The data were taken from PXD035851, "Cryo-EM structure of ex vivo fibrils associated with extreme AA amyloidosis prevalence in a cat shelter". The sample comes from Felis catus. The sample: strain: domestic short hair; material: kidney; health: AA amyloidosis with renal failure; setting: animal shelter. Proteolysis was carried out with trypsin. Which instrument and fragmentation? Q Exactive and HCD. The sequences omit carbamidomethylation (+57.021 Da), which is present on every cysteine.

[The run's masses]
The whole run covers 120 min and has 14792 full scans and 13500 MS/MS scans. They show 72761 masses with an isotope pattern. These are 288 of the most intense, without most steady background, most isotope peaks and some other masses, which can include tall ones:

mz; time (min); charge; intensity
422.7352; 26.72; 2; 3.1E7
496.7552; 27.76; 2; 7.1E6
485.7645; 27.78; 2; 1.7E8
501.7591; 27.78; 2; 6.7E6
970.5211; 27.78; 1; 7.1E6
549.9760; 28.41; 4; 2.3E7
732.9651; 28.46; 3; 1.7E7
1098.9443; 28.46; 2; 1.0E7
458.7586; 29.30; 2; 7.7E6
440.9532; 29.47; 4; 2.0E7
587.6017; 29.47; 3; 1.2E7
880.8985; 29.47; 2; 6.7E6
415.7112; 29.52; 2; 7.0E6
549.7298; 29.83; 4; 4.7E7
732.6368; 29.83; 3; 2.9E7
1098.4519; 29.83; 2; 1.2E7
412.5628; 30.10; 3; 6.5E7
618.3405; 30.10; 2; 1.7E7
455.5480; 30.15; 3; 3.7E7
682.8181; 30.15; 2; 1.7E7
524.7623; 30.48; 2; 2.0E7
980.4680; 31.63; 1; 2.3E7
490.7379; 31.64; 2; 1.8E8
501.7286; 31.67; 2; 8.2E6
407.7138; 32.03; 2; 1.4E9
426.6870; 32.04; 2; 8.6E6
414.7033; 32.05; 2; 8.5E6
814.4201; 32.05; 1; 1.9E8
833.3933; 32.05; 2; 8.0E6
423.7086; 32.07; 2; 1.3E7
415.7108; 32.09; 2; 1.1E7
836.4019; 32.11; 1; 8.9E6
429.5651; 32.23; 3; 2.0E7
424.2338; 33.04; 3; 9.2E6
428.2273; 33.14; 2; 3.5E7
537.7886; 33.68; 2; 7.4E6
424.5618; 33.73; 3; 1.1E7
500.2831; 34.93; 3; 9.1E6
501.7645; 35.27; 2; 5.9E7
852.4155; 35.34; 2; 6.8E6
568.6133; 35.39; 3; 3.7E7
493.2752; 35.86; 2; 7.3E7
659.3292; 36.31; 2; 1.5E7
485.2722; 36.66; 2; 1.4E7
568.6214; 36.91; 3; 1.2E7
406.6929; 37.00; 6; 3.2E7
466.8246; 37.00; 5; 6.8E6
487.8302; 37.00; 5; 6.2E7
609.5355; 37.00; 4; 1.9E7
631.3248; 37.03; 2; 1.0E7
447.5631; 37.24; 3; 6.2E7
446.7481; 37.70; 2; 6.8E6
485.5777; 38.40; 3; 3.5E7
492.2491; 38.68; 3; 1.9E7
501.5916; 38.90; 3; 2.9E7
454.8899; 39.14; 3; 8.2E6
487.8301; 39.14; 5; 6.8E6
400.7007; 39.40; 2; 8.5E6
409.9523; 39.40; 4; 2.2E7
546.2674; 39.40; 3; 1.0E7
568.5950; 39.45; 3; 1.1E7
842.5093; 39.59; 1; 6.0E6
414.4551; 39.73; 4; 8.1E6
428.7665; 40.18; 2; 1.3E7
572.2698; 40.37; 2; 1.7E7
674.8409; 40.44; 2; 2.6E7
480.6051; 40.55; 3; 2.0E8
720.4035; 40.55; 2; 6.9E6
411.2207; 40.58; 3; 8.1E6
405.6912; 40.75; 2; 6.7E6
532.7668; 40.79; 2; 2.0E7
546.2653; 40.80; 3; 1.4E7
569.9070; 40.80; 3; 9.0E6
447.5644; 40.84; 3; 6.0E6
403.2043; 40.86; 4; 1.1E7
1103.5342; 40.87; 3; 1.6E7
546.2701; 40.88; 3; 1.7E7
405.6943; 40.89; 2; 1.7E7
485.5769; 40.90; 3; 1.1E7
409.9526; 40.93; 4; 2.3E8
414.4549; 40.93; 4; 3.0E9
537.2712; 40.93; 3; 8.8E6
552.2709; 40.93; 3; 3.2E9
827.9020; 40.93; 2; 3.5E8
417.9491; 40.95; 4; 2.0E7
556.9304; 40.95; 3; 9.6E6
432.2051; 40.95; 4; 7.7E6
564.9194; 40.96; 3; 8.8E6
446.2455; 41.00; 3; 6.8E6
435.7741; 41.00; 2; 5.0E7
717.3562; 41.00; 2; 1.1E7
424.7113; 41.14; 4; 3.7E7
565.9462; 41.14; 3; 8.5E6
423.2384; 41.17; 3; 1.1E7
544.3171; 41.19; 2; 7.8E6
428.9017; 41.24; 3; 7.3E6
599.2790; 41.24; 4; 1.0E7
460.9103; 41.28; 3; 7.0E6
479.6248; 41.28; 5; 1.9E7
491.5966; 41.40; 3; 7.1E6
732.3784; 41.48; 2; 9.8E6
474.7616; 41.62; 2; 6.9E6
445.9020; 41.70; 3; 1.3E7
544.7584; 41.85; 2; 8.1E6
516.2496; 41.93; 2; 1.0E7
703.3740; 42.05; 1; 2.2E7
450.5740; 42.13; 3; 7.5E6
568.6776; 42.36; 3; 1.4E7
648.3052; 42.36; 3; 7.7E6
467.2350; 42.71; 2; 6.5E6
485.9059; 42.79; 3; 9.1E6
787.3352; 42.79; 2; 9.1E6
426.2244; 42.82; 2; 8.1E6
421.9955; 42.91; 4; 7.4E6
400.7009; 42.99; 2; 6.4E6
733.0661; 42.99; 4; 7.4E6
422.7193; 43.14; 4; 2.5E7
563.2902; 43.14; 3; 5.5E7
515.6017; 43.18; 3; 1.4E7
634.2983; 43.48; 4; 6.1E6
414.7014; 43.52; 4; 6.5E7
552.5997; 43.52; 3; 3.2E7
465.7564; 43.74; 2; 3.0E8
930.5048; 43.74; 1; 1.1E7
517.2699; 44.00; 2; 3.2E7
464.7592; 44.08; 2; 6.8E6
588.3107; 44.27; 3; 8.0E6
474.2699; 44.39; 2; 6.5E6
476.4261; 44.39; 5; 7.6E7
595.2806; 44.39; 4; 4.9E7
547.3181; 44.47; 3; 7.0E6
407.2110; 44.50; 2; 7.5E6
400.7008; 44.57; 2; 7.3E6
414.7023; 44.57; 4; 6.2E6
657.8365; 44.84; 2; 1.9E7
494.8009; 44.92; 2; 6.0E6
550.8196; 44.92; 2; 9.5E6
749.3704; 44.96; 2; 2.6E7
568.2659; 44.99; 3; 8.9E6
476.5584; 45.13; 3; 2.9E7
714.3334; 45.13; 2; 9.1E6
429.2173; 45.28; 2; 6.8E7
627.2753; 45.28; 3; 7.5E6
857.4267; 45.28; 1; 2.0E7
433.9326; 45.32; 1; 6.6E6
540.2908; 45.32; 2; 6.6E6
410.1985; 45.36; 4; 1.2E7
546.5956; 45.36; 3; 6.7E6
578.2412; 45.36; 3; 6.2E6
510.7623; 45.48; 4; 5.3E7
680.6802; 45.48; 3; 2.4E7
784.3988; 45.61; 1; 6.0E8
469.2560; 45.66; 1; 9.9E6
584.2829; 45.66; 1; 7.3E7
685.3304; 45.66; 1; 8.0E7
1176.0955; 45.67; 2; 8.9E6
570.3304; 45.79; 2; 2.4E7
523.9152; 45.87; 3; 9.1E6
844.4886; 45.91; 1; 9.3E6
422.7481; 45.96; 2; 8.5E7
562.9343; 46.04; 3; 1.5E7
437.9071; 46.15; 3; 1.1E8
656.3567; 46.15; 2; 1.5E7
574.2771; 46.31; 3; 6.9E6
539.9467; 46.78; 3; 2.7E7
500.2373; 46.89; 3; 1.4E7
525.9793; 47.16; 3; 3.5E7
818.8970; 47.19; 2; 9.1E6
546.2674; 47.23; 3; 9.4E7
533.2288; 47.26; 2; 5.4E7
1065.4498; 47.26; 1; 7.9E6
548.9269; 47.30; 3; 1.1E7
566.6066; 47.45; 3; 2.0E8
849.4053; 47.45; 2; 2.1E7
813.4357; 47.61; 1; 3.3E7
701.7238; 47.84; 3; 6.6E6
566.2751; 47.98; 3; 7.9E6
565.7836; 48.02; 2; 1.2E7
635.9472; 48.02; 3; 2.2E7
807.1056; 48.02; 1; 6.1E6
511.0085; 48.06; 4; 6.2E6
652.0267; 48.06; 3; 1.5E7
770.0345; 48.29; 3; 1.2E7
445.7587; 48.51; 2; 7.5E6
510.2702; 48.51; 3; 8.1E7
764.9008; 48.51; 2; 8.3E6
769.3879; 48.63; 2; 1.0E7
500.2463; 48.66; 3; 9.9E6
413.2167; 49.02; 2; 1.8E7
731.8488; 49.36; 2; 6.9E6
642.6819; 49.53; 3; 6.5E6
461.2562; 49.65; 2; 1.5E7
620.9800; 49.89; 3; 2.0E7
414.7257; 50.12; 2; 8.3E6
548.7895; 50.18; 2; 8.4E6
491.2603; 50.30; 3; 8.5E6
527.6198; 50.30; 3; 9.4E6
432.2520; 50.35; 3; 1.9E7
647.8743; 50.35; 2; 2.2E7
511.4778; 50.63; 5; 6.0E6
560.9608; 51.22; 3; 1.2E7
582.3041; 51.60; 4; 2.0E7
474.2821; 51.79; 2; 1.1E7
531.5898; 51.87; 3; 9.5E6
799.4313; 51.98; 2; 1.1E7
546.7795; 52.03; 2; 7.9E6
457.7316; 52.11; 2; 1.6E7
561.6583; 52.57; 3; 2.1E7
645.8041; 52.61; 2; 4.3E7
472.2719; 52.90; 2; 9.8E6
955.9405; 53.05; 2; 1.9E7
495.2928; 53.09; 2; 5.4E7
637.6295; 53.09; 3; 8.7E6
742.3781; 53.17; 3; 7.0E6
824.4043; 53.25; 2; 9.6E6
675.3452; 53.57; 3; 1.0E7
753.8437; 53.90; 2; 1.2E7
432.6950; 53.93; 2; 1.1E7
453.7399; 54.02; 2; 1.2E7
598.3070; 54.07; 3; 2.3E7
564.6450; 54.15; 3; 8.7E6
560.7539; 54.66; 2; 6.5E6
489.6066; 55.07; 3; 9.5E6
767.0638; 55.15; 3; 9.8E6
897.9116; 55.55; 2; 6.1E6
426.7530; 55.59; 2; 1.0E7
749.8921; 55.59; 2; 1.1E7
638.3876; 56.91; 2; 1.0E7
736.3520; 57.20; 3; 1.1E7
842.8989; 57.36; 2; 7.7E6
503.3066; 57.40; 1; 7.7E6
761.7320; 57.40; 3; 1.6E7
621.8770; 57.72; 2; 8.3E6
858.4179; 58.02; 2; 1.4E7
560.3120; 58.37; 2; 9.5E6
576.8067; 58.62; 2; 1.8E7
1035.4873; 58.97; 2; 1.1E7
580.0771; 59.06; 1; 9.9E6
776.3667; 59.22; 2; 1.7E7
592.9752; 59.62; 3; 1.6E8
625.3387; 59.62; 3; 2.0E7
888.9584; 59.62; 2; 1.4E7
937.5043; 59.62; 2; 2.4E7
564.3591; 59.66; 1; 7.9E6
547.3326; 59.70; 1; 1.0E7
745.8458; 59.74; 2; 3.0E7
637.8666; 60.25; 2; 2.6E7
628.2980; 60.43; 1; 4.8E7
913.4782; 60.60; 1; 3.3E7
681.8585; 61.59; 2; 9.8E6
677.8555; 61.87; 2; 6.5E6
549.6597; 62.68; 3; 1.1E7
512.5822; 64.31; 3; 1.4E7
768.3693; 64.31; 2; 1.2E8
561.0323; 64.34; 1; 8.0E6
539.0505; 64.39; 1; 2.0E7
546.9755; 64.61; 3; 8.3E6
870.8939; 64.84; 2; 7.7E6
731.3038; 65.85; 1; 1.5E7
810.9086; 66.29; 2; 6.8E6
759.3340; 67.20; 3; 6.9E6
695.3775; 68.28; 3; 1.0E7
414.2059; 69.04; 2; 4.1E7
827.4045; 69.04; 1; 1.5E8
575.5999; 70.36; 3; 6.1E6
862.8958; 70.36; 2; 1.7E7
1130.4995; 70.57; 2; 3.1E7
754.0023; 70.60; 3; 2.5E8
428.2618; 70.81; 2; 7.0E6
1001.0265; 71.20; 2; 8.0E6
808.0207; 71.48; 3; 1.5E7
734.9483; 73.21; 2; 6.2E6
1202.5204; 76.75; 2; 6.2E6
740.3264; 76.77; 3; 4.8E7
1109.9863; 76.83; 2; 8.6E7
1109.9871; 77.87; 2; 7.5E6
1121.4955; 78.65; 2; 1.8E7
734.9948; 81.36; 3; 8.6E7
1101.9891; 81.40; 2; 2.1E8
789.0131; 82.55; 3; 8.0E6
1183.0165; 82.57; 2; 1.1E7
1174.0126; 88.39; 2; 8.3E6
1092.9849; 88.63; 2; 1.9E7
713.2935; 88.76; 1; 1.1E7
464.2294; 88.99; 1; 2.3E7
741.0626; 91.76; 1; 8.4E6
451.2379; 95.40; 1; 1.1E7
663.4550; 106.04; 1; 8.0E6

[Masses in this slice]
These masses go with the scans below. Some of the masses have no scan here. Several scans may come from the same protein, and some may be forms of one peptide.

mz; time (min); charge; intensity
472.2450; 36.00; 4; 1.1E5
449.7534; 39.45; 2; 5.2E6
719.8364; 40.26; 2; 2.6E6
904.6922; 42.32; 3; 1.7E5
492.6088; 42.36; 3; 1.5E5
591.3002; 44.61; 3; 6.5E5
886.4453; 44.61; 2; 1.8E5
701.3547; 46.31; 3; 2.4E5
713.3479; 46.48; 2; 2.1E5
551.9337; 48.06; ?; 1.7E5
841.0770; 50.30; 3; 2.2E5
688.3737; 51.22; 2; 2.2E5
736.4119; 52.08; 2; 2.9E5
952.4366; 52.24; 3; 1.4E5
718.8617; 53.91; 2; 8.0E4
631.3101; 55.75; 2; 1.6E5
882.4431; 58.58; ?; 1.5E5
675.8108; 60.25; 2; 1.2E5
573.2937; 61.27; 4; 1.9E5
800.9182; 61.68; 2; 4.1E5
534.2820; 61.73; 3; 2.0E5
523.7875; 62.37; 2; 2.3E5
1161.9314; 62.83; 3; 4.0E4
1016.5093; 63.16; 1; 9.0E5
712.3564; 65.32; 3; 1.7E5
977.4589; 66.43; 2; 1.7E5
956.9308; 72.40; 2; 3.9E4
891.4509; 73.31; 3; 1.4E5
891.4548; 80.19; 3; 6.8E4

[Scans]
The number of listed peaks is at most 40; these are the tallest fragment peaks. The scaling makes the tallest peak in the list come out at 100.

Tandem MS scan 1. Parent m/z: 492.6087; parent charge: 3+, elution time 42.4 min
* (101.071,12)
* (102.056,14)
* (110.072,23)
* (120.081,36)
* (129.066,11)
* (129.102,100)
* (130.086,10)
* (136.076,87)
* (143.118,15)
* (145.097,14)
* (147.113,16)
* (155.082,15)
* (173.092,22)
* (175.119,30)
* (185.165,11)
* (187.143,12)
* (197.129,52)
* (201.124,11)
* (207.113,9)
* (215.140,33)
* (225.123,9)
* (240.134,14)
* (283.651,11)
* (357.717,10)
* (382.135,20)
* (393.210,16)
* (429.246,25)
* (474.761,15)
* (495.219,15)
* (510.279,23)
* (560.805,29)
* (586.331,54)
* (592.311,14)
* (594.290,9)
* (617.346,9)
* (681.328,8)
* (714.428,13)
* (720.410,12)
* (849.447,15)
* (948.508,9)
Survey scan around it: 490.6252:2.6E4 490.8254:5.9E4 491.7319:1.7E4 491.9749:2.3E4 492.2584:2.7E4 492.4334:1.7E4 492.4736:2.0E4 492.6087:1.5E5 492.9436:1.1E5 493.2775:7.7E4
Peak annotations:
m/z 102.056: a1
m/z 129.102: y1-H2O
m/z 130.086: y1-NH3
m/z 136.076: immonium Y
m/z 147.113: y1
m/z 201.124: y2-NH3
m/z 215.140: a2
m/z 225.123: b2-H2O
m/z 429.246: y4
m/z 474.761: y8^2+
m/z 510.279: y9^2+
m/z 560.805: y10^2+
m/z 592.311: y5
m/z 617.346: y11^2+
m/z 720.410: y6
m/z 849.447: y7
m/z 948.508: y8
What it could be:
1. ELLTAVEKYPNAK (99%)

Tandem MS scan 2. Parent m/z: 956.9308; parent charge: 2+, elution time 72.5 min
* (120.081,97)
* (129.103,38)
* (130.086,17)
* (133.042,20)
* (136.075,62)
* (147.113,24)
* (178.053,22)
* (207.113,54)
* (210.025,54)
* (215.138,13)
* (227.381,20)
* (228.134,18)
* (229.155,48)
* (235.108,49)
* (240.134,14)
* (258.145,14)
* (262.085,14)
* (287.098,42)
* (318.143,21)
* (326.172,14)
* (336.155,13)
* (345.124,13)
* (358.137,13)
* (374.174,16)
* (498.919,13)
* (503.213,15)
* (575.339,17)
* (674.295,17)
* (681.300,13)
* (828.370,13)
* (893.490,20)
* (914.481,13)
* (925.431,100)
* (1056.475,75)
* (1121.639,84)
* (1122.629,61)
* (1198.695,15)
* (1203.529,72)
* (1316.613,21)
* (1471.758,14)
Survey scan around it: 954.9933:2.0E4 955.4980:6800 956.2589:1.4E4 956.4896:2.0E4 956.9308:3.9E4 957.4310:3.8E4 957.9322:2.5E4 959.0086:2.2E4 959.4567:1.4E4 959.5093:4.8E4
Peak annotations:
m/z 120.081: immonium F
m/z 129.103: y1-H2O
m/z 130.086: y1-NH3
m/z 133.042: immonium C(cam)
m/z 147.113: y1
m/z 207.113: a2
m/z 215.138: TL internal
m/z 235.108: b2
m/z 258.145: y2-H2O
m/z 262.085: TC internal
m/z 318.143: b3-H2O
m/z 336.155: b3
m/z 503.213: PFEE internal
m/z 681.300: y5
m/z 828.370: y6
m/z 925.431: y7
m/z 1056.475: y8
m/z 1203.529: y9
m/z 1316.613: y10
What it could be:
1. SFTCTLFMPFEEFEK (99%)

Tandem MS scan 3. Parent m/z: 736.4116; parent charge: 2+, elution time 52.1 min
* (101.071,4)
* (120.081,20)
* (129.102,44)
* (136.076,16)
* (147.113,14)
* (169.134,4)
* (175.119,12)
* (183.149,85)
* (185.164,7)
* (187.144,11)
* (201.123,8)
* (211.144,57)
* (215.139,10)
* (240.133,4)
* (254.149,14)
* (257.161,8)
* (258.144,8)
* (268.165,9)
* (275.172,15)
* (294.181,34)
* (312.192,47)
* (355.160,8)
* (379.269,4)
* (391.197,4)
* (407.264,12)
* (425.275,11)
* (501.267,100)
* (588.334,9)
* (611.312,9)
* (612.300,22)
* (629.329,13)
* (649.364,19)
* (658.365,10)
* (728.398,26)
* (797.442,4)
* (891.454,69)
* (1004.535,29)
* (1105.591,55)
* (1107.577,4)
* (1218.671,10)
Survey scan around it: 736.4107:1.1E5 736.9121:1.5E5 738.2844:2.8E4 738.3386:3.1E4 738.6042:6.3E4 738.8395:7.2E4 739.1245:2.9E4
Peak annotations:
m/z 101.071: immonium Q
m/z 129.102: a2
m/z 136.076: immonium Y
m/z 147.113: y1
m/z 183.149: PL-CO internal
m/z 187.144: LT-CO internal
m/z 211.144: PL internal
m/z 215.139: LT internal
m/z 254.149: b3
m/z 257.161: y2-H2O
m/z 258.144: y2-NH3
m/z 275.172: y2
m/z 294.181: PLT-H2O internal
m/z 312.192: PLT internal
m/z 355.160: QPE internal
m/z 391.197: YVQ internal
m/z 425.275: PLTI internal
m/z 501.267: y4
m/z 611.312: y5-H2O
m/z 612.300: y5-NH3
m/z 629.329: y5
m/z 649.364: y11-H2O^2+
m/z 658.365: y11^2+
m/z 728.398: y6
m/z 891.454: y7
m/z 1004.535: y8
m/z 1105.591: y9
m/z 1218.671: y10
What it could be:
1. GVPLTIYVQPEQK (99%)

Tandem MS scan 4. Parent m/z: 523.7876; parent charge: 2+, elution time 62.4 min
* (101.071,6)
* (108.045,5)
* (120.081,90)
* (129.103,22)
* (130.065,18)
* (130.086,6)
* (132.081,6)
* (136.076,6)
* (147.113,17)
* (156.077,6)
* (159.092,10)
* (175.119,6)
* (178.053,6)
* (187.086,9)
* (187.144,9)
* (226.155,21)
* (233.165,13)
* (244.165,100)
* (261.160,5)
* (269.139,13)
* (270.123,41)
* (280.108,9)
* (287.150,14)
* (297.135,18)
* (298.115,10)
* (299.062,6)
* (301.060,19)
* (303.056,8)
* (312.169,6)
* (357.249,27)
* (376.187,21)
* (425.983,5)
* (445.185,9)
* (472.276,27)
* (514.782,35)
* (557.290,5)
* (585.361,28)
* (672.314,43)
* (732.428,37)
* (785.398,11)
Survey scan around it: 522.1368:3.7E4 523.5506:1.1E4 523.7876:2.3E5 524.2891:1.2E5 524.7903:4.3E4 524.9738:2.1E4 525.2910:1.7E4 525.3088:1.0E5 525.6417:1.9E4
Peak annotations:
m/z 101.071: a1
m/z 120.081: immonium F
m/z 129.103: y1-H2O
m/z 130.086: y1-NH3
m/z 147.113: y1
m/z 159.092: immonium W
m/z 226.155: y2-H2O
m/z 233.165: FL-CO internal
m/z 244.165: y2
m/z 261.160: FL internal
m/z 287.150: a2
m/z 297.135: b2-H2O
m/z 298.115: b2-NH3
m/z 357.249: y3
m/z 376.187: FLD internal
m/z 445.185: b3-NH3
m/z 472.276: y4
m/z 514.782: precursor-H2O^2+
m/z 557.290: b4-H2O
m/z 585.361: y5
m/z 672.314: b5-H2O
m/z 732.428: y6
m/z 785.398: b6-H2O
What it could be:
1. QWFLDLPK (99%)

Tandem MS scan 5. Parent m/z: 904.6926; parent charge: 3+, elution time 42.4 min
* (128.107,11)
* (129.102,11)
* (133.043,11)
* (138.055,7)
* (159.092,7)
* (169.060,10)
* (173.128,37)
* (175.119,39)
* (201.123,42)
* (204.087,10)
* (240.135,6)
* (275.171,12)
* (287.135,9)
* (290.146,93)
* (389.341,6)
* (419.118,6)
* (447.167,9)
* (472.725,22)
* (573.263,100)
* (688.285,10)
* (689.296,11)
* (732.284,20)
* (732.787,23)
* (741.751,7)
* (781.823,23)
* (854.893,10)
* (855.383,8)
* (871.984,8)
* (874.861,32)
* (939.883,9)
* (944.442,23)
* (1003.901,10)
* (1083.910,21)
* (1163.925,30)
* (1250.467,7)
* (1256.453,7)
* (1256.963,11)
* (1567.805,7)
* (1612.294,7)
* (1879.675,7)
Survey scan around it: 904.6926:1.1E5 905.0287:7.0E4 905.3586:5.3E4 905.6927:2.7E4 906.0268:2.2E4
Peak annotations:
m/z 133.043: immonium C(cam)
m/z 159.092: immonium W
m/z 173.128: a2
m/z 175.119: y1
m/z 201.123: b2
m/z 240.135: b3-H2O
m/z 287.135: y5^2+
m/z 290.146: y2
m/z 447.167: TGQC internal
m/z 472.725: y9^2+
m/z 573.263: y5
m/z 688.285: y6
m/z 732.284: y13^2+
m/z 732.787: y13^2+ isotope
m/z 781.823: y14^2+
m/z 874.861: y15^2+
m/z 944.442: y9
m/z 1003.901: y17^2+
m/z 1083.910: y18^2+
m/z 1163.925: y19^2+
What it could be:
1. VTGQCCEEWVCDEDGAKDPADDR (99%)

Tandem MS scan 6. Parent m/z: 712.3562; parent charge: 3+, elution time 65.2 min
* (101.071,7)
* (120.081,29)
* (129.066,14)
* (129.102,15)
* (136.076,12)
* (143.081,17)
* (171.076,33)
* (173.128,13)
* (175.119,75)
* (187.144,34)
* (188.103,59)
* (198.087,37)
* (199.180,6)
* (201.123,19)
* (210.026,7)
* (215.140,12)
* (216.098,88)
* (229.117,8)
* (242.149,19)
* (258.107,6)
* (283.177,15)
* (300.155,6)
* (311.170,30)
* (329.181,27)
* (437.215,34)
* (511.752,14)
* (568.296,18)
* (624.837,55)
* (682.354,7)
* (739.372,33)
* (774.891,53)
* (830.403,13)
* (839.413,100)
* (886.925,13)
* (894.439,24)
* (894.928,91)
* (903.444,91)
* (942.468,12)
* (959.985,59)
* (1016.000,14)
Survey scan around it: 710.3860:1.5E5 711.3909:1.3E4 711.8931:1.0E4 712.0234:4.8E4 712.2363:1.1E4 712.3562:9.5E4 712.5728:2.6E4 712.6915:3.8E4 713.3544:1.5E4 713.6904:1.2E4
Peak annotations:
m/z 101.071: immonium Q
m/z 120.081: immonium F
m/z 173.128: LS-CO internal
m/z 175.119: y1
m/z 187.144: TL-CO internal
m/z 188.103: a2
m/z 198.087: b2-H2O
m/z 201.123: LS internal
m/z 215.140: TL internal
m/z 216.098: b2
m/z 229.117: DI internal
m/z 242.149: LQ internal
m/z 258.107: QE internal
m/z 311.170: b3-H2O
m/z 329.181: b3
m/z 437.215: y3
m/z 511.752: y8^2+
m/z 568.296: y9^2+
m/z 624.837: y10^2+
m/z 682.354: y11^2+
m/z 739.372: y12^2+
m/z 774.891: y13^2+
m/z 830.403: y14-H2O^2+
m/z 839.413: y14^2+
m/z 894.439: y15-H2O^2+
m/z 894.928: y15-NH3^2+
m/z 903.444: y15^2+
m/z 959.985: y16^2+
What it could be:
1. NTLQEANDILSNLRDFDR via the M+1 peak (99%)

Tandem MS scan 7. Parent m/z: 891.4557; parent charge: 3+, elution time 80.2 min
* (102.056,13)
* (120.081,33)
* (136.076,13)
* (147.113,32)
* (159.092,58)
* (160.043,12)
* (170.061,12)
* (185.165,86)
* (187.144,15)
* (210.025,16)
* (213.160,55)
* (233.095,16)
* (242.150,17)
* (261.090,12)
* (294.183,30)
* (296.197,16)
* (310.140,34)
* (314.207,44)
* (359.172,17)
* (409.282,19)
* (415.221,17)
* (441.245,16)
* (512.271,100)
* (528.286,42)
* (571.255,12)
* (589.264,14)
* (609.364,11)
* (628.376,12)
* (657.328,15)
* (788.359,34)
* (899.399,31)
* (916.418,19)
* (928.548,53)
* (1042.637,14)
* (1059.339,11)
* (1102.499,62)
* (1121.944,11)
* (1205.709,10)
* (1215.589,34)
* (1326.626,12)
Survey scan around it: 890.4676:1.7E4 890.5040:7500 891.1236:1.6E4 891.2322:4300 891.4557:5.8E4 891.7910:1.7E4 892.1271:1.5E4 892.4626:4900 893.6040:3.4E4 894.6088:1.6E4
Peak annotations:
m/z 102.056: immonium E
m/z 120.081: immonium F
m/z 147.113: y1
m/z 159.092: immonium W
m/z 185.165: a2
m/z 213.160: b2
m/z 233.095: ME-CO internal
m/z 242.150: LQ internal
m/z 261.090: ME internal
m/z 294.183: y2
m/z 296.197: b3-H2O
m/z 314.207: b3
m/z 359.172: PFN internal
m/z 409.282: b4-H2O
m/z 415.221: TIAE internal
m/z 441.245: y3
m/z 528.286: y4
m/z 589.264: PFNTE internal
m/z 609.364: b6-H2O
m/z 657.328: y5
m/z 788.359: y6
m/z 899.399: y7-NH3
m/z 916.418: y7
m/z 1102.499: y8
m/z 1215.589: y9
m/z 1326.626: y10-NH3
What it could be:
1. IVTIAEPFNTELQLWQMESFFK via the M+1 peak (99%)

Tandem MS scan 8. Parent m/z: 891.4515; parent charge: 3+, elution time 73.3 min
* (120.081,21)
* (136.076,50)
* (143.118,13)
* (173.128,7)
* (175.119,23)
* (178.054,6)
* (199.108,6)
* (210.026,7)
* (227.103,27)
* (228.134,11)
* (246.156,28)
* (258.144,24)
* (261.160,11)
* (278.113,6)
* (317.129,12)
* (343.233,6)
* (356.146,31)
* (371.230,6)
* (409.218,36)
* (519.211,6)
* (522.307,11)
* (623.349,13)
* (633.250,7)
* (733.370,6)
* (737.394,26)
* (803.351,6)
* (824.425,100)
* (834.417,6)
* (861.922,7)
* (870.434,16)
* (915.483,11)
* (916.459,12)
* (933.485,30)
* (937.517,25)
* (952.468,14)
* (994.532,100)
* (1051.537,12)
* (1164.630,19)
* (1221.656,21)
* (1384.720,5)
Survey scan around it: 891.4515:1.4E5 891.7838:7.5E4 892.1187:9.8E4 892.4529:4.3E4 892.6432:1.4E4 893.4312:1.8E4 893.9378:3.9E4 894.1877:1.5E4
Peak annotations:
m/z 120.081: immonium F
m/z 136.076: immonium Y
m/z 173.128: a2
m/z 175.119: y1
m/z 199.108: PE-CO internal
m/z 227.103: PE internal
m/z 228.134: QV internal
m/z 246.156: y2
m/z 258.144: b3
m/z 261.160: LF internal
m/z 278.113: YGG internal
m/z 317.129: GMQ internal
m/z 343.233: a4
m/z 356.146: PEE internal
m/z 371.230: b4
m/z 409.218: y3
m/z 519.211: PEEY internal
m/z 522.307: y4
m/z 623.349: y5
m/z 633.250: PEEYGG internal
m/z 737.394: y6
m/z 824.425: y7
m/z 834.417: b8
m/z 861.922: y16-NH3^2+
m/z 870.434: y16^2+
m/z 915.483: b9-H2O
m/z 916.459: b9-NH3
m/z 933.485: b9
m/z 937.517: y8
m/z 994.532: y9
m/z 1164.630: y11
m/z 1221.656: y12
m/z 1384.720: y13
What it could be:
1. SLGLFGMQVPEEYGGLGLSNTLYAR (99%)

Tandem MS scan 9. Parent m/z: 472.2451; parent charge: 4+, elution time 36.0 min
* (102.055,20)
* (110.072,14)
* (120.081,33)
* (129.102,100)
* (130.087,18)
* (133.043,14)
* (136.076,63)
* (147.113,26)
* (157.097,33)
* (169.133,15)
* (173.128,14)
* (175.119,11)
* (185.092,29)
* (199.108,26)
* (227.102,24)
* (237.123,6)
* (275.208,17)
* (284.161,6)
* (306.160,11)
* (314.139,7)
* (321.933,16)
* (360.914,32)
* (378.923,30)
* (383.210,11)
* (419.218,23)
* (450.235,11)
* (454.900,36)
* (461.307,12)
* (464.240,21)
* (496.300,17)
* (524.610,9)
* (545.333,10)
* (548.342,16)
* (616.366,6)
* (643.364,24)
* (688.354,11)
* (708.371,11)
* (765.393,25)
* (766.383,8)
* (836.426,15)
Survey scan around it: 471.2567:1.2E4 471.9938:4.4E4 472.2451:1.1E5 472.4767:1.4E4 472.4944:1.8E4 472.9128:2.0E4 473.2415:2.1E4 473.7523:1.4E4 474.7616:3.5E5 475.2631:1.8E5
Peak annotations:
m/z 102.055: immonium E
m/z 120.081: immonium F
m/z 129.102: y1-H2O
m/z 130.087: y1-NH3
m/z 133.043: immonium C(cam)
m/z 136.076: immonium Y
m/z 147.113: y1
m/z 157.097: a2
m/z 185.092: b2
m/z 275.208: y2
m/z 314.139: b3
m/z 450.235: y16^4+
m/z 461.307: y4
m/z 524.610: y14^3+
m/z 548.342: y5
m/z 688.354: y12^2+
m/z 708.371: y6
m/z 765.393: y7
m/z 836.426: y8
What it could be:
1. SPEPVKFTYAGCSSVKK via the M+1 peak (99%)

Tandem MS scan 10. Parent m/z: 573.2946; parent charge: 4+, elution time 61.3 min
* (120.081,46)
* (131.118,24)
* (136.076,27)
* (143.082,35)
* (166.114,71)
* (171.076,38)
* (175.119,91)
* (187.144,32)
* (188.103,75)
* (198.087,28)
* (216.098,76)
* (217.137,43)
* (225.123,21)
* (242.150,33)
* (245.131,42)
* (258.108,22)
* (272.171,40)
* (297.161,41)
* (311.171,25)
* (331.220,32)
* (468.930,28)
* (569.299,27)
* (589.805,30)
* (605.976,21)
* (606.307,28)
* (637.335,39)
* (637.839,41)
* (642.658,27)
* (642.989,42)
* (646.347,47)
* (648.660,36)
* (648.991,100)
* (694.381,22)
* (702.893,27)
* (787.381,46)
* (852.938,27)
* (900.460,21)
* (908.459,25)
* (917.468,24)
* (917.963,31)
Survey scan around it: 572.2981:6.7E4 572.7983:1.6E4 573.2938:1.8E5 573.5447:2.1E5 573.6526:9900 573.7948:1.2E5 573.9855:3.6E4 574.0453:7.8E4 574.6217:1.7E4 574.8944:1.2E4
Peak annotations:
m/z 120.081: immonium F
m/z 166.114: y2^2+
m/z 175.119: y1
m/z 188.103: a2
m/z 198.087: b2-H2O
m/z 216.098: b2
m/z 242.150: LQ internal
m/z 258.108: QE internal
m/z 297.161: y4^2+
m/z 311.171: b3-H2O
m/z 331.220: y2
m/z 468.930: y11^3+
m/z 589.805: y9^2+
m/z 637.839: y10-NH3^2+
m/z 646.347: y10^2+
m/z 694.381: y11-NH3^2+
m/z 702.893: y11^2+
m/z 852.938: y14^2+
m/z 908.459: y15-H2O^2+
m/z 917.468: y15^2+
m/z 917.963: y15^2+ isotope
What it could be:
1. NTLQEANDILSNLRDFDRR (99%)

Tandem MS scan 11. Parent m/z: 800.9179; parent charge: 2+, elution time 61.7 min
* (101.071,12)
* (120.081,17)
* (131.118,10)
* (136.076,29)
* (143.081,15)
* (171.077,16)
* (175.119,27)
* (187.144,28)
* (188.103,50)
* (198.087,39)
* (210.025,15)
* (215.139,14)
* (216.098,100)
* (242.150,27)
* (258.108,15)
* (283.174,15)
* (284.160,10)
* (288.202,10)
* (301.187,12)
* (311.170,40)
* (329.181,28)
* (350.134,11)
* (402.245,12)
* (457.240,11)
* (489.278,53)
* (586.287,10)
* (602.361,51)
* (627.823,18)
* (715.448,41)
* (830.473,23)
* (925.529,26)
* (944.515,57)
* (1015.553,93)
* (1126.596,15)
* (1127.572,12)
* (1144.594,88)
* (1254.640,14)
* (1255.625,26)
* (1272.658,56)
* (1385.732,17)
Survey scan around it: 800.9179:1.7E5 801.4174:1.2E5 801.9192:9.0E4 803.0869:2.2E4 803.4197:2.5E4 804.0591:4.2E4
Peak annotations:
m/z 101.071: immonium Q
m/z 175.119: y1
m/z 187.144: TL-CO internal
m/z 188.103: a2
m/z 198.087: b2-H2O
m/z 215.139: TL internal
m/z 216.098: b2
m/z 242.150: LQ internal
m/z 258.108: QE internal
m/z 288.202: y2
m/z 301.187: a3
m/z 311.170: b3-H2O
m/z 329.181: b3
m/z 402.245: y3
m/z 457.240: b4
m/z 489.278: y4
m/z 586.287: b5
m/z 602.361: y5
m/z 627.823: y11-H2O^2+
m/z 715.448: y6
m/z 830.473: y7
m/z 944.515: y8
m/z 1015.553: y9
m/z 1127.572: y10-NH3
m/z 1144.594: y10
m/z 1254.640: y11-H2O
m/z 1255.625: y11-NH3
m/z 1272.658: y11
m/z 1385.732: y12
What it could be:
1. NTLQEANDILSNLR (99%)

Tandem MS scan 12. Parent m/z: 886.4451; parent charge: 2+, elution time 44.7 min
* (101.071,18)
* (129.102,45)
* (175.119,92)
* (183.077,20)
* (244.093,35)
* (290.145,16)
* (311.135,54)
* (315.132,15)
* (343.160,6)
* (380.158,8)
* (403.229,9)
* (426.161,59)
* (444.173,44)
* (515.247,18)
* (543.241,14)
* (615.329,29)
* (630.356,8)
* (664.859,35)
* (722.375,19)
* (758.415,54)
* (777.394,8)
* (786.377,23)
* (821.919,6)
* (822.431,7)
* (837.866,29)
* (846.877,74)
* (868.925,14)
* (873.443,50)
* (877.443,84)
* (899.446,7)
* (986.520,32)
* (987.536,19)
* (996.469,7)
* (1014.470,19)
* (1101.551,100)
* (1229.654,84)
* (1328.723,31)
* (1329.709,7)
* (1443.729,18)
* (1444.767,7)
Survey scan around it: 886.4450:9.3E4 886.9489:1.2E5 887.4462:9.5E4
Peak annotations:
m/z 101.071: immonium Q
m/z 175.119: y1
m/z 183.077: b2-H2O
m/z 244.093: QD internal
m/z 290.145: y2
m/z 311.135: b3-H2O
m/z 315.132: AQD internal
m/z 343.160: QDV internal
m/z 403.229: y3
m/z 426.161: b4-H2O
m/z 444.173: b4
m/z 515.247: a5
m/z 543.241: b5
m/z 615.329: y10^2+
m/z 630.356: y5
m/z 664.859: y11^2+
m/z 722.375: y12^2+
m/z 758.415: y6
m/z 777.394: y13-H2O^2+
m/z 821.919: y14^2+
m/z 873.443: y7
m/z 877.443: precursor-H2O^2+
m/z 899.446: b8
m/z 986.520: y8
m/z 996.469: b9-H2O
m/z 1014.470: b9
m/z 1101.551: y9
m/z 1229.654: y10
m/z 1328.723: y11
m/z 1443.729: y12
What it could be:
1. EAQDVKDIDQNLIDR (99%)

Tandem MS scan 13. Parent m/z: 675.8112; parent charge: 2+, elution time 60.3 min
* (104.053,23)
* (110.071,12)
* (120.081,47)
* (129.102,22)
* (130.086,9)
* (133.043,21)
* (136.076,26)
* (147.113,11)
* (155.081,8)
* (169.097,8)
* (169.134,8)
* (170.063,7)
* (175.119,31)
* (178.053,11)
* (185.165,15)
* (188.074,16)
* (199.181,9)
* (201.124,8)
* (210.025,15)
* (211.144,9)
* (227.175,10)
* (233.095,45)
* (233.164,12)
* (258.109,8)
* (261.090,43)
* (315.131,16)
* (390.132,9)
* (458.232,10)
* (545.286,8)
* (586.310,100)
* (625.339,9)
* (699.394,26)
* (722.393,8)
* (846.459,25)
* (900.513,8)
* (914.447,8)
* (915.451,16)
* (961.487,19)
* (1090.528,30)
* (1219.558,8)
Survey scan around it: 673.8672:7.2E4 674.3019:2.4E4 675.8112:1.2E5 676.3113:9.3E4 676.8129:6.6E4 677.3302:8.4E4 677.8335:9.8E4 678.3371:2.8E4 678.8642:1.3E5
Peak annotations:
m/z 104.053: immonium M
m/z 120.081: immonium F
m/z 175.119: y1
m/z 211.144: LP internal
m/z 233.095: a2
m/z 261.090: b2
m/z 390.132: b3
m/z 586.310: y4
m/z 699.394: y5
m/z 846.459: y6
m/z 961.487: y7
m/z 1090.528: y8
What it could be:
1. MEEDFLPWQR (99%)

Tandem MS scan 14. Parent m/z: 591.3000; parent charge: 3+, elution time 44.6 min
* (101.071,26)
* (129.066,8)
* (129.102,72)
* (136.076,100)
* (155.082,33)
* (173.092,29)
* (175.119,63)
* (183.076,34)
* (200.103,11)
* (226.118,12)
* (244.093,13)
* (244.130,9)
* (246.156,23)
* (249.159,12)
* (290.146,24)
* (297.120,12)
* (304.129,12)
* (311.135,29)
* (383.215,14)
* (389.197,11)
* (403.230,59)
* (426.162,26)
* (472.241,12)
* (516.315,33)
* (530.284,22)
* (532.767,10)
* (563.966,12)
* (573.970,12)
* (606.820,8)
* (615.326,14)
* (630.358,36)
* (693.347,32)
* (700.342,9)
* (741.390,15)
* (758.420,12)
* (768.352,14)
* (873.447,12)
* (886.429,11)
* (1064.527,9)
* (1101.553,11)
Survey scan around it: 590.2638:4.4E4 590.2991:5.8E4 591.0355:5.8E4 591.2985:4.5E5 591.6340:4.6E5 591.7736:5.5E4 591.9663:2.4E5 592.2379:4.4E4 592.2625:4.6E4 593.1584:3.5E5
The same neutral mass as scan 12, in a different charge state and at about the same time. Shared peaks include that scan's y1, y2, y3, y5, y6, y7, y9 and y10^2+.
Peak annotations:
m/z 101.071: immonium Q
m/z 173.092: a2
m/z 175.119: y1
m/z 183.076: b2-H2O
m/z 200.103: AQ internal
m/z 244.093: QD internal
m/z 244.130: KD internal
m/z 290.146: y2
m/z 311.135: b3-H2O
m/z 403.230: y3
m/z 426.162: b4-H2O
m/z 472.241: KDID internal
m/z 516.315: y4
m/z 606.820: y10-NH3^2+
m/z 615.326: y10^2+
m/z 630.358: y5
m/z 741.390: y6-NH3
m/z 758.420: y6
m/z 768.352: b7-H2O
m/z 873.447: y7
m/z 1101.553: y9
What it could be:
1. EAQDVKDIDQNLIDR (99%)

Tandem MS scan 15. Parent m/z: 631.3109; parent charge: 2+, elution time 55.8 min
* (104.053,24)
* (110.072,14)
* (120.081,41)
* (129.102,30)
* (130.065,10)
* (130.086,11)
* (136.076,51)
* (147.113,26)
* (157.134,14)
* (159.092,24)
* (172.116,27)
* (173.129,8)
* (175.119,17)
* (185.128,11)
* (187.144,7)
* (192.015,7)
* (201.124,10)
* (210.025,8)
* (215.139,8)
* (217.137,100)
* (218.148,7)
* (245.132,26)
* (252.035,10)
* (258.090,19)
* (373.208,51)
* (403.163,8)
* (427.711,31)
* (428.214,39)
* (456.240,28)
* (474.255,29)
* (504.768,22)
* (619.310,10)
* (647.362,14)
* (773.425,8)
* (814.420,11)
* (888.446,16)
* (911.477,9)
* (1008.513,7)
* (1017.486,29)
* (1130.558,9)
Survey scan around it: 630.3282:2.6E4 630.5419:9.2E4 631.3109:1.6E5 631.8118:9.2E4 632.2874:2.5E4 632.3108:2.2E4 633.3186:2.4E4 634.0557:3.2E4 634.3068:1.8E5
Peak annotations:
m/z 104.053: immonium M
m/z 129.102: y1-H2O
m/z 130.086: y1-NH3
m/z 147.113: y1
m/z 159.092: immonium W
m/z 187.144: IT-CO internal
m/z 215.139: IT internal
m/z 217.137: a2
m/z 245.132: b2
m/z 373.208: y3
m/z 456.240: y4-H2O
m/z 474.255: y4
m/z 773.425: y6
m/z 888.446: y7
m/z 1017.486: y8
What it could be:
1. MLEDWITPEK (99%)

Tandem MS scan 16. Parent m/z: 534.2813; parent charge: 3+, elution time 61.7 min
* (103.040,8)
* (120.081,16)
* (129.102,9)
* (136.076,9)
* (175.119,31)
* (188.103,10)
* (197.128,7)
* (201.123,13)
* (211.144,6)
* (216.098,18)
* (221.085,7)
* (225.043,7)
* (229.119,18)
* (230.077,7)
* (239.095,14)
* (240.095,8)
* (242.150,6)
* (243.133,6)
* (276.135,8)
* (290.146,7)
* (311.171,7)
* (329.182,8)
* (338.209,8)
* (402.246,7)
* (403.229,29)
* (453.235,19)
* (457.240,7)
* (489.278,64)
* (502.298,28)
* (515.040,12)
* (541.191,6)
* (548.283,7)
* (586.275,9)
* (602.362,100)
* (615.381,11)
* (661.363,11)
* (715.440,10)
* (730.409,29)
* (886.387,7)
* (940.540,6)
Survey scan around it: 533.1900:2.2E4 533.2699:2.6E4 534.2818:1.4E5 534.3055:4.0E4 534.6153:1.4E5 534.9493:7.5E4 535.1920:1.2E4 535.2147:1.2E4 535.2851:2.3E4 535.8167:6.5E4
The same neutral mass as scan 11, in a different charge state and at about the same time. Shared peaks include that scan's b2, b3, b4, y1, y3, y4, y5 and y6.
Peak annotations:
m/z 175.119: y1
m/z 188.103: a2
m/z 201.123: LS internal
m/z 216.098: b2
m/z 229.119: DI internal
m/z 230.077: ND internal
m/z 242.150: LQ internal
m/z 311.171: b3-H2O
m/z 329.182: b3
m/z 402.246: y3
m/z 457.240: b4
m/z 489.278: y4
m/z 602.362: y5
m/z 715.440: y6
m/z 886.387: b8
What it could be:
1. NTLQEANDILSNLR (99%)

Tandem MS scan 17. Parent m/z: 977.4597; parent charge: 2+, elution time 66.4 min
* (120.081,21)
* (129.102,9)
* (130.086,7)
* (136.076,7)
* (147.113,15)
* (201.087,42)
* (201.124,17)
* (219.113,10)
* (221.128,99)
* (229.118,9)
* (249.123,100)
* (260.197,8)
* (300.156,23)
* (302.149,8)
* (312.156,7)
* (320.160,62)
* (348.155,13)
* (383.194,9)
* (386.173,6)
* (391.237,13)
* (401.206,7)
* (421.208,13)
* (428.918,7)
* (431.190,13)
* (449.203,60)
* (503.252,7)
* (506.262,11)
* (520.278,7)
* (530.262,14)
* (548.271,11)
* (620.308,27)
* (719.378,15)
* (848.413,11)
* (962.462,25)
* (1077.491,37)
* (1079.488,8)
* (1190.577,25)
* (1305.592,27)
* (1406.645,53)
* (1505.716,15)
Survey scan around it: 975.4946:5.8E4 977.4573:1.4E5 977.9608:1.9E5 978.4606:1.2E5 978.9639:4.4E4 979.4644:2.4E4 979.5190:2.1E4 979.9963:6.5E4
Peak annotations:
m/z 120.081: immonium F
m/z 129.102: y1-H2O
m/z 130.086: y1-NH3
m/z 147.113: y1
m/z 201.087: AE internal
m/z 201.124: VT internal
m/z 219.113: FA internal
m/z 221.128: a2
m/z 229.118: EV internal
m/z 249.123: b2
m/z 260.197: y2
m/z 300.156: AEV internal
m/z 302.149: b3-H2O
m/z 320.160: b3
m/z 348.155: FAE internal
m/z 391.237: y3
m/z 401.206: AEVT internal
m/z 421.208: a4
m/z 431.190: b4-H2O
m/z 449.203: b4
m/z 506.262: y4
m/z 520.278: a5
m/z 530.262: b5-H2O
m/z 548.271: b5
m/z 620.308: y5
m/z 719.378: y6
m/z 848.413: y7
m/z 962.462: y8
m/z 1077.491: y9
m/z 1190.577: y10
m/z 1305.592: y11
m/z 1406.645: y12
m/z 1505.716: y13
What it could be:
1. TFAEVTDLDNEVNDMLK (99%)

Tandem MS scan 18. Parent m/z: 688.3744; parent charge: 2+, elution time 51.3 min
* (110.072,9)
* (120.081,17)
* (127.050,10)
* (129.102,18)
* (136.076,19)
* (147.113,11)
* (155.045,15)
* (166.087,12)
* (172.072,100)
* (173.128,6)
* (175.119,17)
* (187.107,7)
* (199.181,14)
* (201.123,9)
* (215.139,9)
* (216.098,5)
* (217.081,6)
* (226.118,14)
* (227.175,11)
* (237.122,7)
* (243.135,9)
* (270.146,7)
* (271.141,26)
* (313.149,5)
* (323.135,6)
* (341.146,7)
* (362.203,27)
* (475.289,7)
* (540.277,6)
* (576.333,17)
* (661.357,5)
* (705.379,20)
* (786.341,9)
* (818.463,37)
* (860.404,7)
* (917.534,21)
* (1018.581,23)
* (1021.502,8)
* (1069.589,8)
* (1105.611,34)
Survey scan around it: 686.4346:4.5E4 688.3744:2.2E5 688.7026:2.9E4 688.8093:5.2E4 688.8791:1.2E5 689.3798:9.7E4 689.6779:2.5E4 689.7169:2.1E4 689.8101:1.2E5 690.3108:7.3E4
Peak annotations:
m/z 129.102: y1-H2O
m/z 147.113: y1
m/z 155.045: b2-NH3
m/z 172.072: b2
m/z 173.128: TV-CO internal
m/z 187.107: VS internal
m/z 201.123: TV internal
m/z 215.139: TI internal
m/z 216.098: SQ internal
m/z 243.135: IE internal
m/z 271.141: b3
m/z 341.146: b4-NH3
m/z 362.203: y3
m/z 475.289: y4
m/z 540.277: b6-H2O
m/z 576.333: y5
m/z 705.379: y6
m/z 818.463: y7
m/z 917.534: y8
m/z 1018.581: y9
m/z 1105.611: y10
What it could be:
1. GNVSTVIETISQK (99%)

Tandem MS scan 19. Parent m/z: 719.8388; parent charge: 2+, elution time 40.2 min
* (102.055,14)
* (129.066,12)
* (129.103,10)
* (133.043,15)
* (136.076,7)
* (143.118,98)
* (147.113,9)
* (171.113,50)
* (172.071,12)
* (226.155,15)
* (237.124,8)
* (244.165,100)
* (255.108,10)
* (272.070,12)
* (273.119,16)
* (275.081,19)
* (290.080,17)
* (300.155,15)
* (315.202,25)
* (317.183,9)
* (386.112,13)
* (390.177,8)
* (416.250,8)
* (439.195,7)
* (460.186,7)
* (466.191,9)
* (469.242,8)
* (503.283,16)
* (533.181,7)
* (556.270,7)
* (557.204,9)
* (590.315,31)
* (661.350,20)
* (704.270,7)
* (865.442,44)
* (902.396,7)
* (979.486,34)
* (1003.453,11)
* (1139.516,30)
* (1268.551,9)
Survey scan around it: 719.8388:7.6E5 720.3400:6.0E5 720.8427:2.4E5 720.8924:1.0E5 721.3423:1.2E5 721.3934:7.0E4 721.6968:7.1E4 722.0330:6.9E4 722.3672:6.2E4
Peak annotations:
m/z 102.055: immonium E
m/z 129.066: GA internal
m/z 129.103: y1-H2O
m/z 133.043: immonium C(cam)
m/z 143.118: a2
m/z 147.113: y1
m/z 171.113: b2
m/z 226.155: y2-H2O
m/z 244.165: y2
m/z 272.070: EC-H2O internal
m/z 275.081: CN internal
m/z 290.080: EC internal
m/z 300.155: b3
m/z 315.202: y3
m/z 390.177: NFGA internal
m/z 416.250: y4
m/z 460.186: b4
m/z 503.283: y5
m/z 557.204: b5-NH3
m/z 590.315: y6
m/z 661.350: y7
m/z 704.270: b6-NH3
m/z 865.442: y9
m/z 979.486: y10
m/z 1139.516: y11
m/z 1268.551: y12
What it could be:
1. GLECNFGASSTAPK (99%)

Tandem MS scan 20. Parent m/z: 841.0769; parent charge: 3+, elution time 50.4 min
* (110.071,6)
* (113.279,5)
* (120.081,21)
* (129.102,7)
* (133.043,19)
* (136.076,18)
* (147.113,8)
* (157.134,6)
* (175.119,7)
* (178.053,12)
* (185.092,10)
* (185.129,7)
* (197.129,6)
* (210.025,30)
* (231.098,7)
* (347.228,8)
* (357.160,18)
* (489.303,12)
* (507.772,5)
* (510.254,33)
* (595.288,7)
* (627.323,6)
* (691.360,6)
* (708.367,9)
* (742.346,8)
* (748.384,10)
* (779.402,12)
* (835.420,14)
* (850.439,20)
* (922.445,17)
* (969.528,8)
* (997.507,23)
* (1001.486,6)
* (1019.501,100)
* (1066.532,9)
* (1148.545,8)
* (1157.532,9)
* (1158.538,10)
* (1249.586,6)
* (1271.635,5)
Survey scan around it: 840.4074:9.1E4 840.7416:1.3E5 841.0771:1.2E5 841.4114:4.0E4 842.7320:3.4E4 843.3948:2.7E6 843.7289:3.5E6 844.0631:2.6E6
Peak annotations:
m/z 110.071: immonium H
m/z 120.081: immonium F
m/z 129.102: y1-H2O
m/z 133.043: immonium C(cam)
m/z 147.113: y1
m/z 157.134: a2
m/z 185.092: PS internal
m/z 185.129: b2
m/z 231.098: TE internal
m/z 347.228: y3
m/z 489.303: y5
m/z 510.254: y11^2+
m/z 595.288: b6
m/z 691.360: y7
m/z 708.367: b7
m/z 748.384: y8
m/z 779.402: b8
m/z 835.420: y9
m/z 850.439: b9
m/z 922.445: y10
m/z 997.507: b10
m/z 1001.486: y11-H2O
m/z 1019.501: y11
m/z 1148.545: y12
m/z 1157.532: b11
m/z 1158.538: b11 isotope
m/z 1249.586: y13
What it could be:
1. LASGEHIAAFCLTEPSSGSDAASIK via the M+2 peak (99%)

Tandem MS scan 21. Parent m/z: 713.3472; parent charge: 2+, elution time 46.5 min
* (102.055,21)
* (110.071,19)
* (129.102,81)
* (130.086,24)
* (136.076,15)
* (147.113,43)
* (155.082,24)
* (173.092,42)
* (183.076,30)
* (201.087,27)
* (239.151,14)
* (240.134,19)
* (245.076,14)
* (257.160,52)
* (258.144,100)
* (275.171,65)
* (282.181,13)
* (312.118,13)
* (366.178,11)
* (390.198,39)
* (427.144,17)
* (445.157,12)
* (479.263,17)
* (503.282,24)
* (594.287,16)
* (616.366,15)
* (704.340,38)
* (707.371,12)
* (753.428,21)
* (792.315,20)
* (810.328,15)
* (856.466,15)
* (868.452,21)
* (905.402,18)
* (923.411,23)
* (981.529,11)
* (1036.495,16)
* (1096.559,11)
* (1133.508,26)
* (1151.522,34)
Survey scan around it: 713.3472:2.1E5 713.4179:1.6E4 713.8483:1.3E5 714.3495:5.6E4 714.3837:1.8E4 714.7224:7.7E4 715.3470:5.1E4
Peak annotations:
m/z 102.055: a1
m/z 110.071: immonium H
m/z 129.102: y1-H2O
m/z 130.086: y1-NH3
m/z 147.113: y1
m/z 173.092: a2
m/z 183.076: b2-H2O
m/z 201.087: b2
m/z 245.076: ED internal
m/z 257.160: y2-H2O
m/z 258.144: y2-NH3
m/z 275.171: y2
m/z 312.118: b3-H2O
m/z 366.178: LDH internal
m/z 390.198: y3
m/z 427.144: b4-H2O
m/z 445.157: b4
m/z 479.263: LDHL internal
m/z 503.282: y4
m/z 616.366: y5
m/z 704.340: precursor-H2O^2+
m/z 753.428: y6
m/z 792.315: b7-H2O
m/z 810.328: b7
m/z 868.452: y7
m/z 905.402: b8-H2O
m/z 923.411: b8
m/z 981.529: y8
m/z 1036.495: b9
m/z 1096.559: y9
m/z 1133.508: b10-H2O
m/z 1151.522: b10
What it could be:
1. EAEDLDHLIDQK (99%)

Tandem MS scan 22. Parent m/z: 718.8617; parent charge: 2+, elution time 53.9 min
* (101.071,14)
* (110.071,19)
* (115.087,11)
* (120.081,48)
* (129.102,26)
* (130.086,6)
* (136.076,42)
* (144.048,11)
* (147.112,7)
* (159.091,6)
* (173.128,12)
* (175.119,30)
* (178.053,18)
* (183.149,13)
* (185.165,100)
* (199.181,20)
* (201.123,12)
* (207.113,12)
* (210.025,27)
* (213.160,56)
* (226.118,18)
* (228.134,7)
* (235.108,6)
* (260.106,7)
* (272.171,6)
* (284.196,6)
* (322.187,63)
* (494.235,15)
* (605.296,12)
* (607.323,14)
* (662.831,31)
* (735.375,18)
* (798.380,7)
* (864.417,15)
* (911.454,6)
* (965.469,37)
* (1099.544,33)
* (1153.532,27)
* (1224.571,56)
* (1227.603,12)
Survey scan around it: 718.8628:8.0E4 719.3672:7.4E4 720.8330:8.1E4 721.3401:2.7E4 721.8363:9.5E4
Peak annotations:
m/z 101.071: immonium Q
m/z 120.081: immonium F
m/z 175.119: y1
m/z 185.165: a2
m/z 213.160: b2
m/z 228.134: VAG internal
m/z 260.106: AGM internal
m/z 284.196: b3
m/z 322.187: y2
m/z 494.235: y4
m/z 607.323: y5
m/z 735.375: y6
m/z 864.417: y7
m/z 965.469: y8
m/z 1153.532: y10
m/z 1224.571: y11
What it could be:
1. LVAGMTEQLGDFR (99%)

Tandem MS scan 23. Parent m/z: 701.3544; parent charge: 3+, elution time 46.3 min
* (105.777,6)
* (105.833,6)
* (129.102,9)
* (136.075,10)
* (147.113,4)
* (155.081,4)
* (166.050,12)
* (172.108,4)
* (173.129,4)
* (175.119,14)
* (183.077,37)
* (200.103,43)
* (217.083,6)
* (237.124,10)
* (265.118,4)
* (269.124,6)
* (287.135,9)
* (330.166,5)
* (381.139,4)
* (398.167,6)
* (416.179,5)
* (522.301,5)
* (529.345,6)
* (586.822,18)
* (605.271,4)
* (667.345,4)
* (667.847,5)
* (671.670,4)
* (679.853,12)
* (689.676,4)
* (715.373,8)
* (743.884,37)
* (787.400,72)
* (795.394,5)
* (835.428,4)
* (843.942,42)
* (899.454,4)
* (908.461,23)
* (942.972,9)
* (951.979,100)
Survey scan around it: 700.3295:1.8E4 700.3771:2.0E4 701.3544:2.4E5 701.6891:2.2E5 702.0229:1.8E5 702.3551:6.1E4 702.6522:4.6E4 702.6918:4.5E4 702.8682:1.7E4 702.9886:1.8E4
Peak annotations:
m/z 172.108: a2
m/z 175.119: y1
m/z 183.077: b2-NH3
m/z 200.103: b2
m/z 217.083: SE internal
m/z 269.124: b3-H2O
m/z 287.135: b3
m/z 330.166: SEL internal
m/z 398.167: b4-H2O
m/z 416.179: b4
m/z 522.301: y9^2+
m/z 529.345: y4
m/z 586.822: y10^2+
m/z 679.853: y12^2+
m/z 715.373: y13^2+
m/z 743.884: y14^2+
m/z 787.400: y15^2+
m/z 835.428: y16-NH3^2+
m/z 843.942: y16^2+
m/z 899.454: y17-H2O^2+
m/z 908.461: y17^2+
m/z 942.972: y18-H2O^2+
m/z 951.979: y18^2+
What it could be:
1. AQSELSGAADEASRAEIQIR (99%)

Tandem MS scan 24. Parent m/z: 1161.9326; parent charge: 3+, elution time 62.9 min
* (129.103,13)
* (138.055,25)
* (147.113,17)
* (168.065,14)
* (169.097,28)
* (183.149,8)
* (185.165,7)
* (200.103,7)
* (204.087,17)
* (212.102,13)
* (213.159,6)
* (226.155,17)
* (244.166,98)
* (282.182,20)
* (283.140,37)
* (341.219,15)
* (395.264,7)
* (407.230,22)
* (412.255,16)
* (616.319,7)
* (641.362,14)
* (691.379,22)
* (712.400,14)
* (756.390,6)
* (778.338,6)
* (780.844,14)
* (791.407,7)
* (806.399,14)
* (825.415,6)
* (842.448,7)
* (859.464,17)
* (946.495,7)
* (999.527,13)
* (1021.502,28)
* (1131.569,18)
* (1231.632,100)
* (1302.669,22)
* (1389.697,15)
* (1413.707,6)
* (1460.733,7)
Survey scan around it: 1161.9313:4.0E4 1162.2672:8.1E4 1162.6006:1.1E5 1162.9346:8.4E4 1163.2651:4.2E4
Peak annotations:
m/z 129.103: y1-H2O
m/z 147.113: y1
m/z 169.097: PA internal
m/z 185.165: a2
m/z 200.103: QA internal
m/z 212.102: NP internal
m/z 213.159: b2
m/z 226.155: y2-H2O
m/z 244.166: y2
m/z 282.182: PAI internal
m/z 283.140: ANP internal
m/z 341.219: b3
m/z 395.264: PAIL internal
m/z 407.230: y3
m/z 412.255: b4
m/z 616.319: y11^2+
m/z 641.362: b6
m/z 691.379: y6
m/z 712.400: b7
m/z 806.399: y7
m/z 842.448: b8-NH3
m/z 859.464: b8
m/z 946.495: b9
m/z 999.527: b10-H2O
m/z 1021.502: y9
m/z 1131.569: b11
m/z 1231.632: y11
m/z 1302.669: y12
m/z 1389.697: y13
m/z 1413.707: b14
m/z 1460.733: y14
What it could be:
1. VIQAQTAFSANPANPAILSEASAPISQDGNLYPK (99%)

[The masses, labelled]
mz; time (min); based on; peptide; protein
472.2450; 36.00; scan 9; SPEPVKFTYAGCSSVKK via the M+1 peak; CCN1
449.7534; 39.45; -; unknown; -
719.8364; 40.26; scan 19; GLECNFGASSTAPK; CCN1
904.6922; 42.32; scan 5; VTGQCCEEWVCDEDGAKDPADDR; CCN1
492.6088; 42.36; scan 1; ELLTAVEKYPNAK; KMO
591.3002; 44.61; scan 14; EAQDVKDIDQNLIDR; LAMC1
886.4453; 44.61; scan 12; EAQDVKDIDQNLIDR; LAMC1
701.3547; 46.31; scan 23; AQSELSGAADEASRAEIQIR; ATP5F1D
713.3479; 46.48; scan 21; EAEDLDHLIDQK; LAMC1
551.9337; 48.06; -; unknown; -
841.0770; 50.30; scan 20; LASGEHIAAFCLTEPSSGSDAASIK via the M+2 peak; ACAD9
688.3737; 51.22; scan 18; GNVSTVIETISQK; ACAD9
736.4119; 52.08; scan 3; GVPLTIYVQPEQK; ENPEP
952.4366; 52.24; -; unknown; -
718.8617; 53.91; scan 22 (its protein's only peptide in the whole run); LVAGMTEQLGDFR; LAMB3 (rests on one peptide)
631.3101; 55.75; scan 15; MLEDWITPEK; ENPEP
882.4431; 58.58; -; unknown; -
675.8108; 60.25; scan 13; MEEDFLPWQR; ENPEP
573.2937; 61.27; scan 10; NTLQEANDILSNLRDFDRR; LAMC1
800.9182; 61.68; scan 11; NTLQEANDILSNLR; LAMC1
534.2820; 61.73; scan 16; NTLQEANDILSNLR; LAMC1
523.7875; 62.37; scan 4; QWFLDLPK; ENPEP
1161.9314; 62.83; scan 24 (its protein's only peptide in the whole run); VIQAQTAFSANPANPAILSEASAPISQDGNLYPK; SDCBP (rests on one peptide)
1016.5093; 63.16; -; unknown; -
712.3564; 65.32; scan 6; NTLQEANDILSNLRDFDR via the M+1 peak; LAMC1
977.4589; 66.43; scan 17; TFAEVTDLDNEVNDMLK; LAMC1
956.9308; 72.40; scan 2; SFTCTLFMPFEEFEK; KMO
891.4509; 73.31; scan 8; SLGLFGMQVPEEYGGLGLSNTLYAR; ACAD9
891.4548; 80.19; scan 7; IVTIAEPFNTELQLWQMESFFK via the M+1 peak; ENPEP

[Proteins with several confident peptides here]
- Scans 1 and 2: 2 peptides of Kynurenine 3-monooxygenase (KMO, A0ABI7WF44). These scans cover residues 117-129 and 232-246 of its 477 residues.
- Scans 3, 4, 7, 13 and 15: 5 peptides of Aminopeptidase (ENPEP, A0ABI7YXB6). These scans cover residues 299-311, 483-492, 680-689, 887-908 and 943-950 of its 952 residues.
- Scans 5, 9 and 19: 3 peptides of CCN family member 1 (CCN1, A0ABI7YTG1). These scans cover residues 75-88, 153-175 and 293-309 of its 382 residues.
- Scans 6, 10, 11, 12, 14, 16, 17 and 21: 6 peptides of Laminin subunit gamma 1 (LAMC1, A0ABI7WEM7). These scans cover residues 1033-1047, 1237-1248, 1303-1321 and 1395-1411 of its 1554 residues.
- Scans 8, 18 and 20: 3 peptides of Acyl-CoA dehydrogenase family member 9 (ACAD9, A0ABI7WV79). These scans cover residues 103-127, 169-193 and 458-470 of its 621 residues.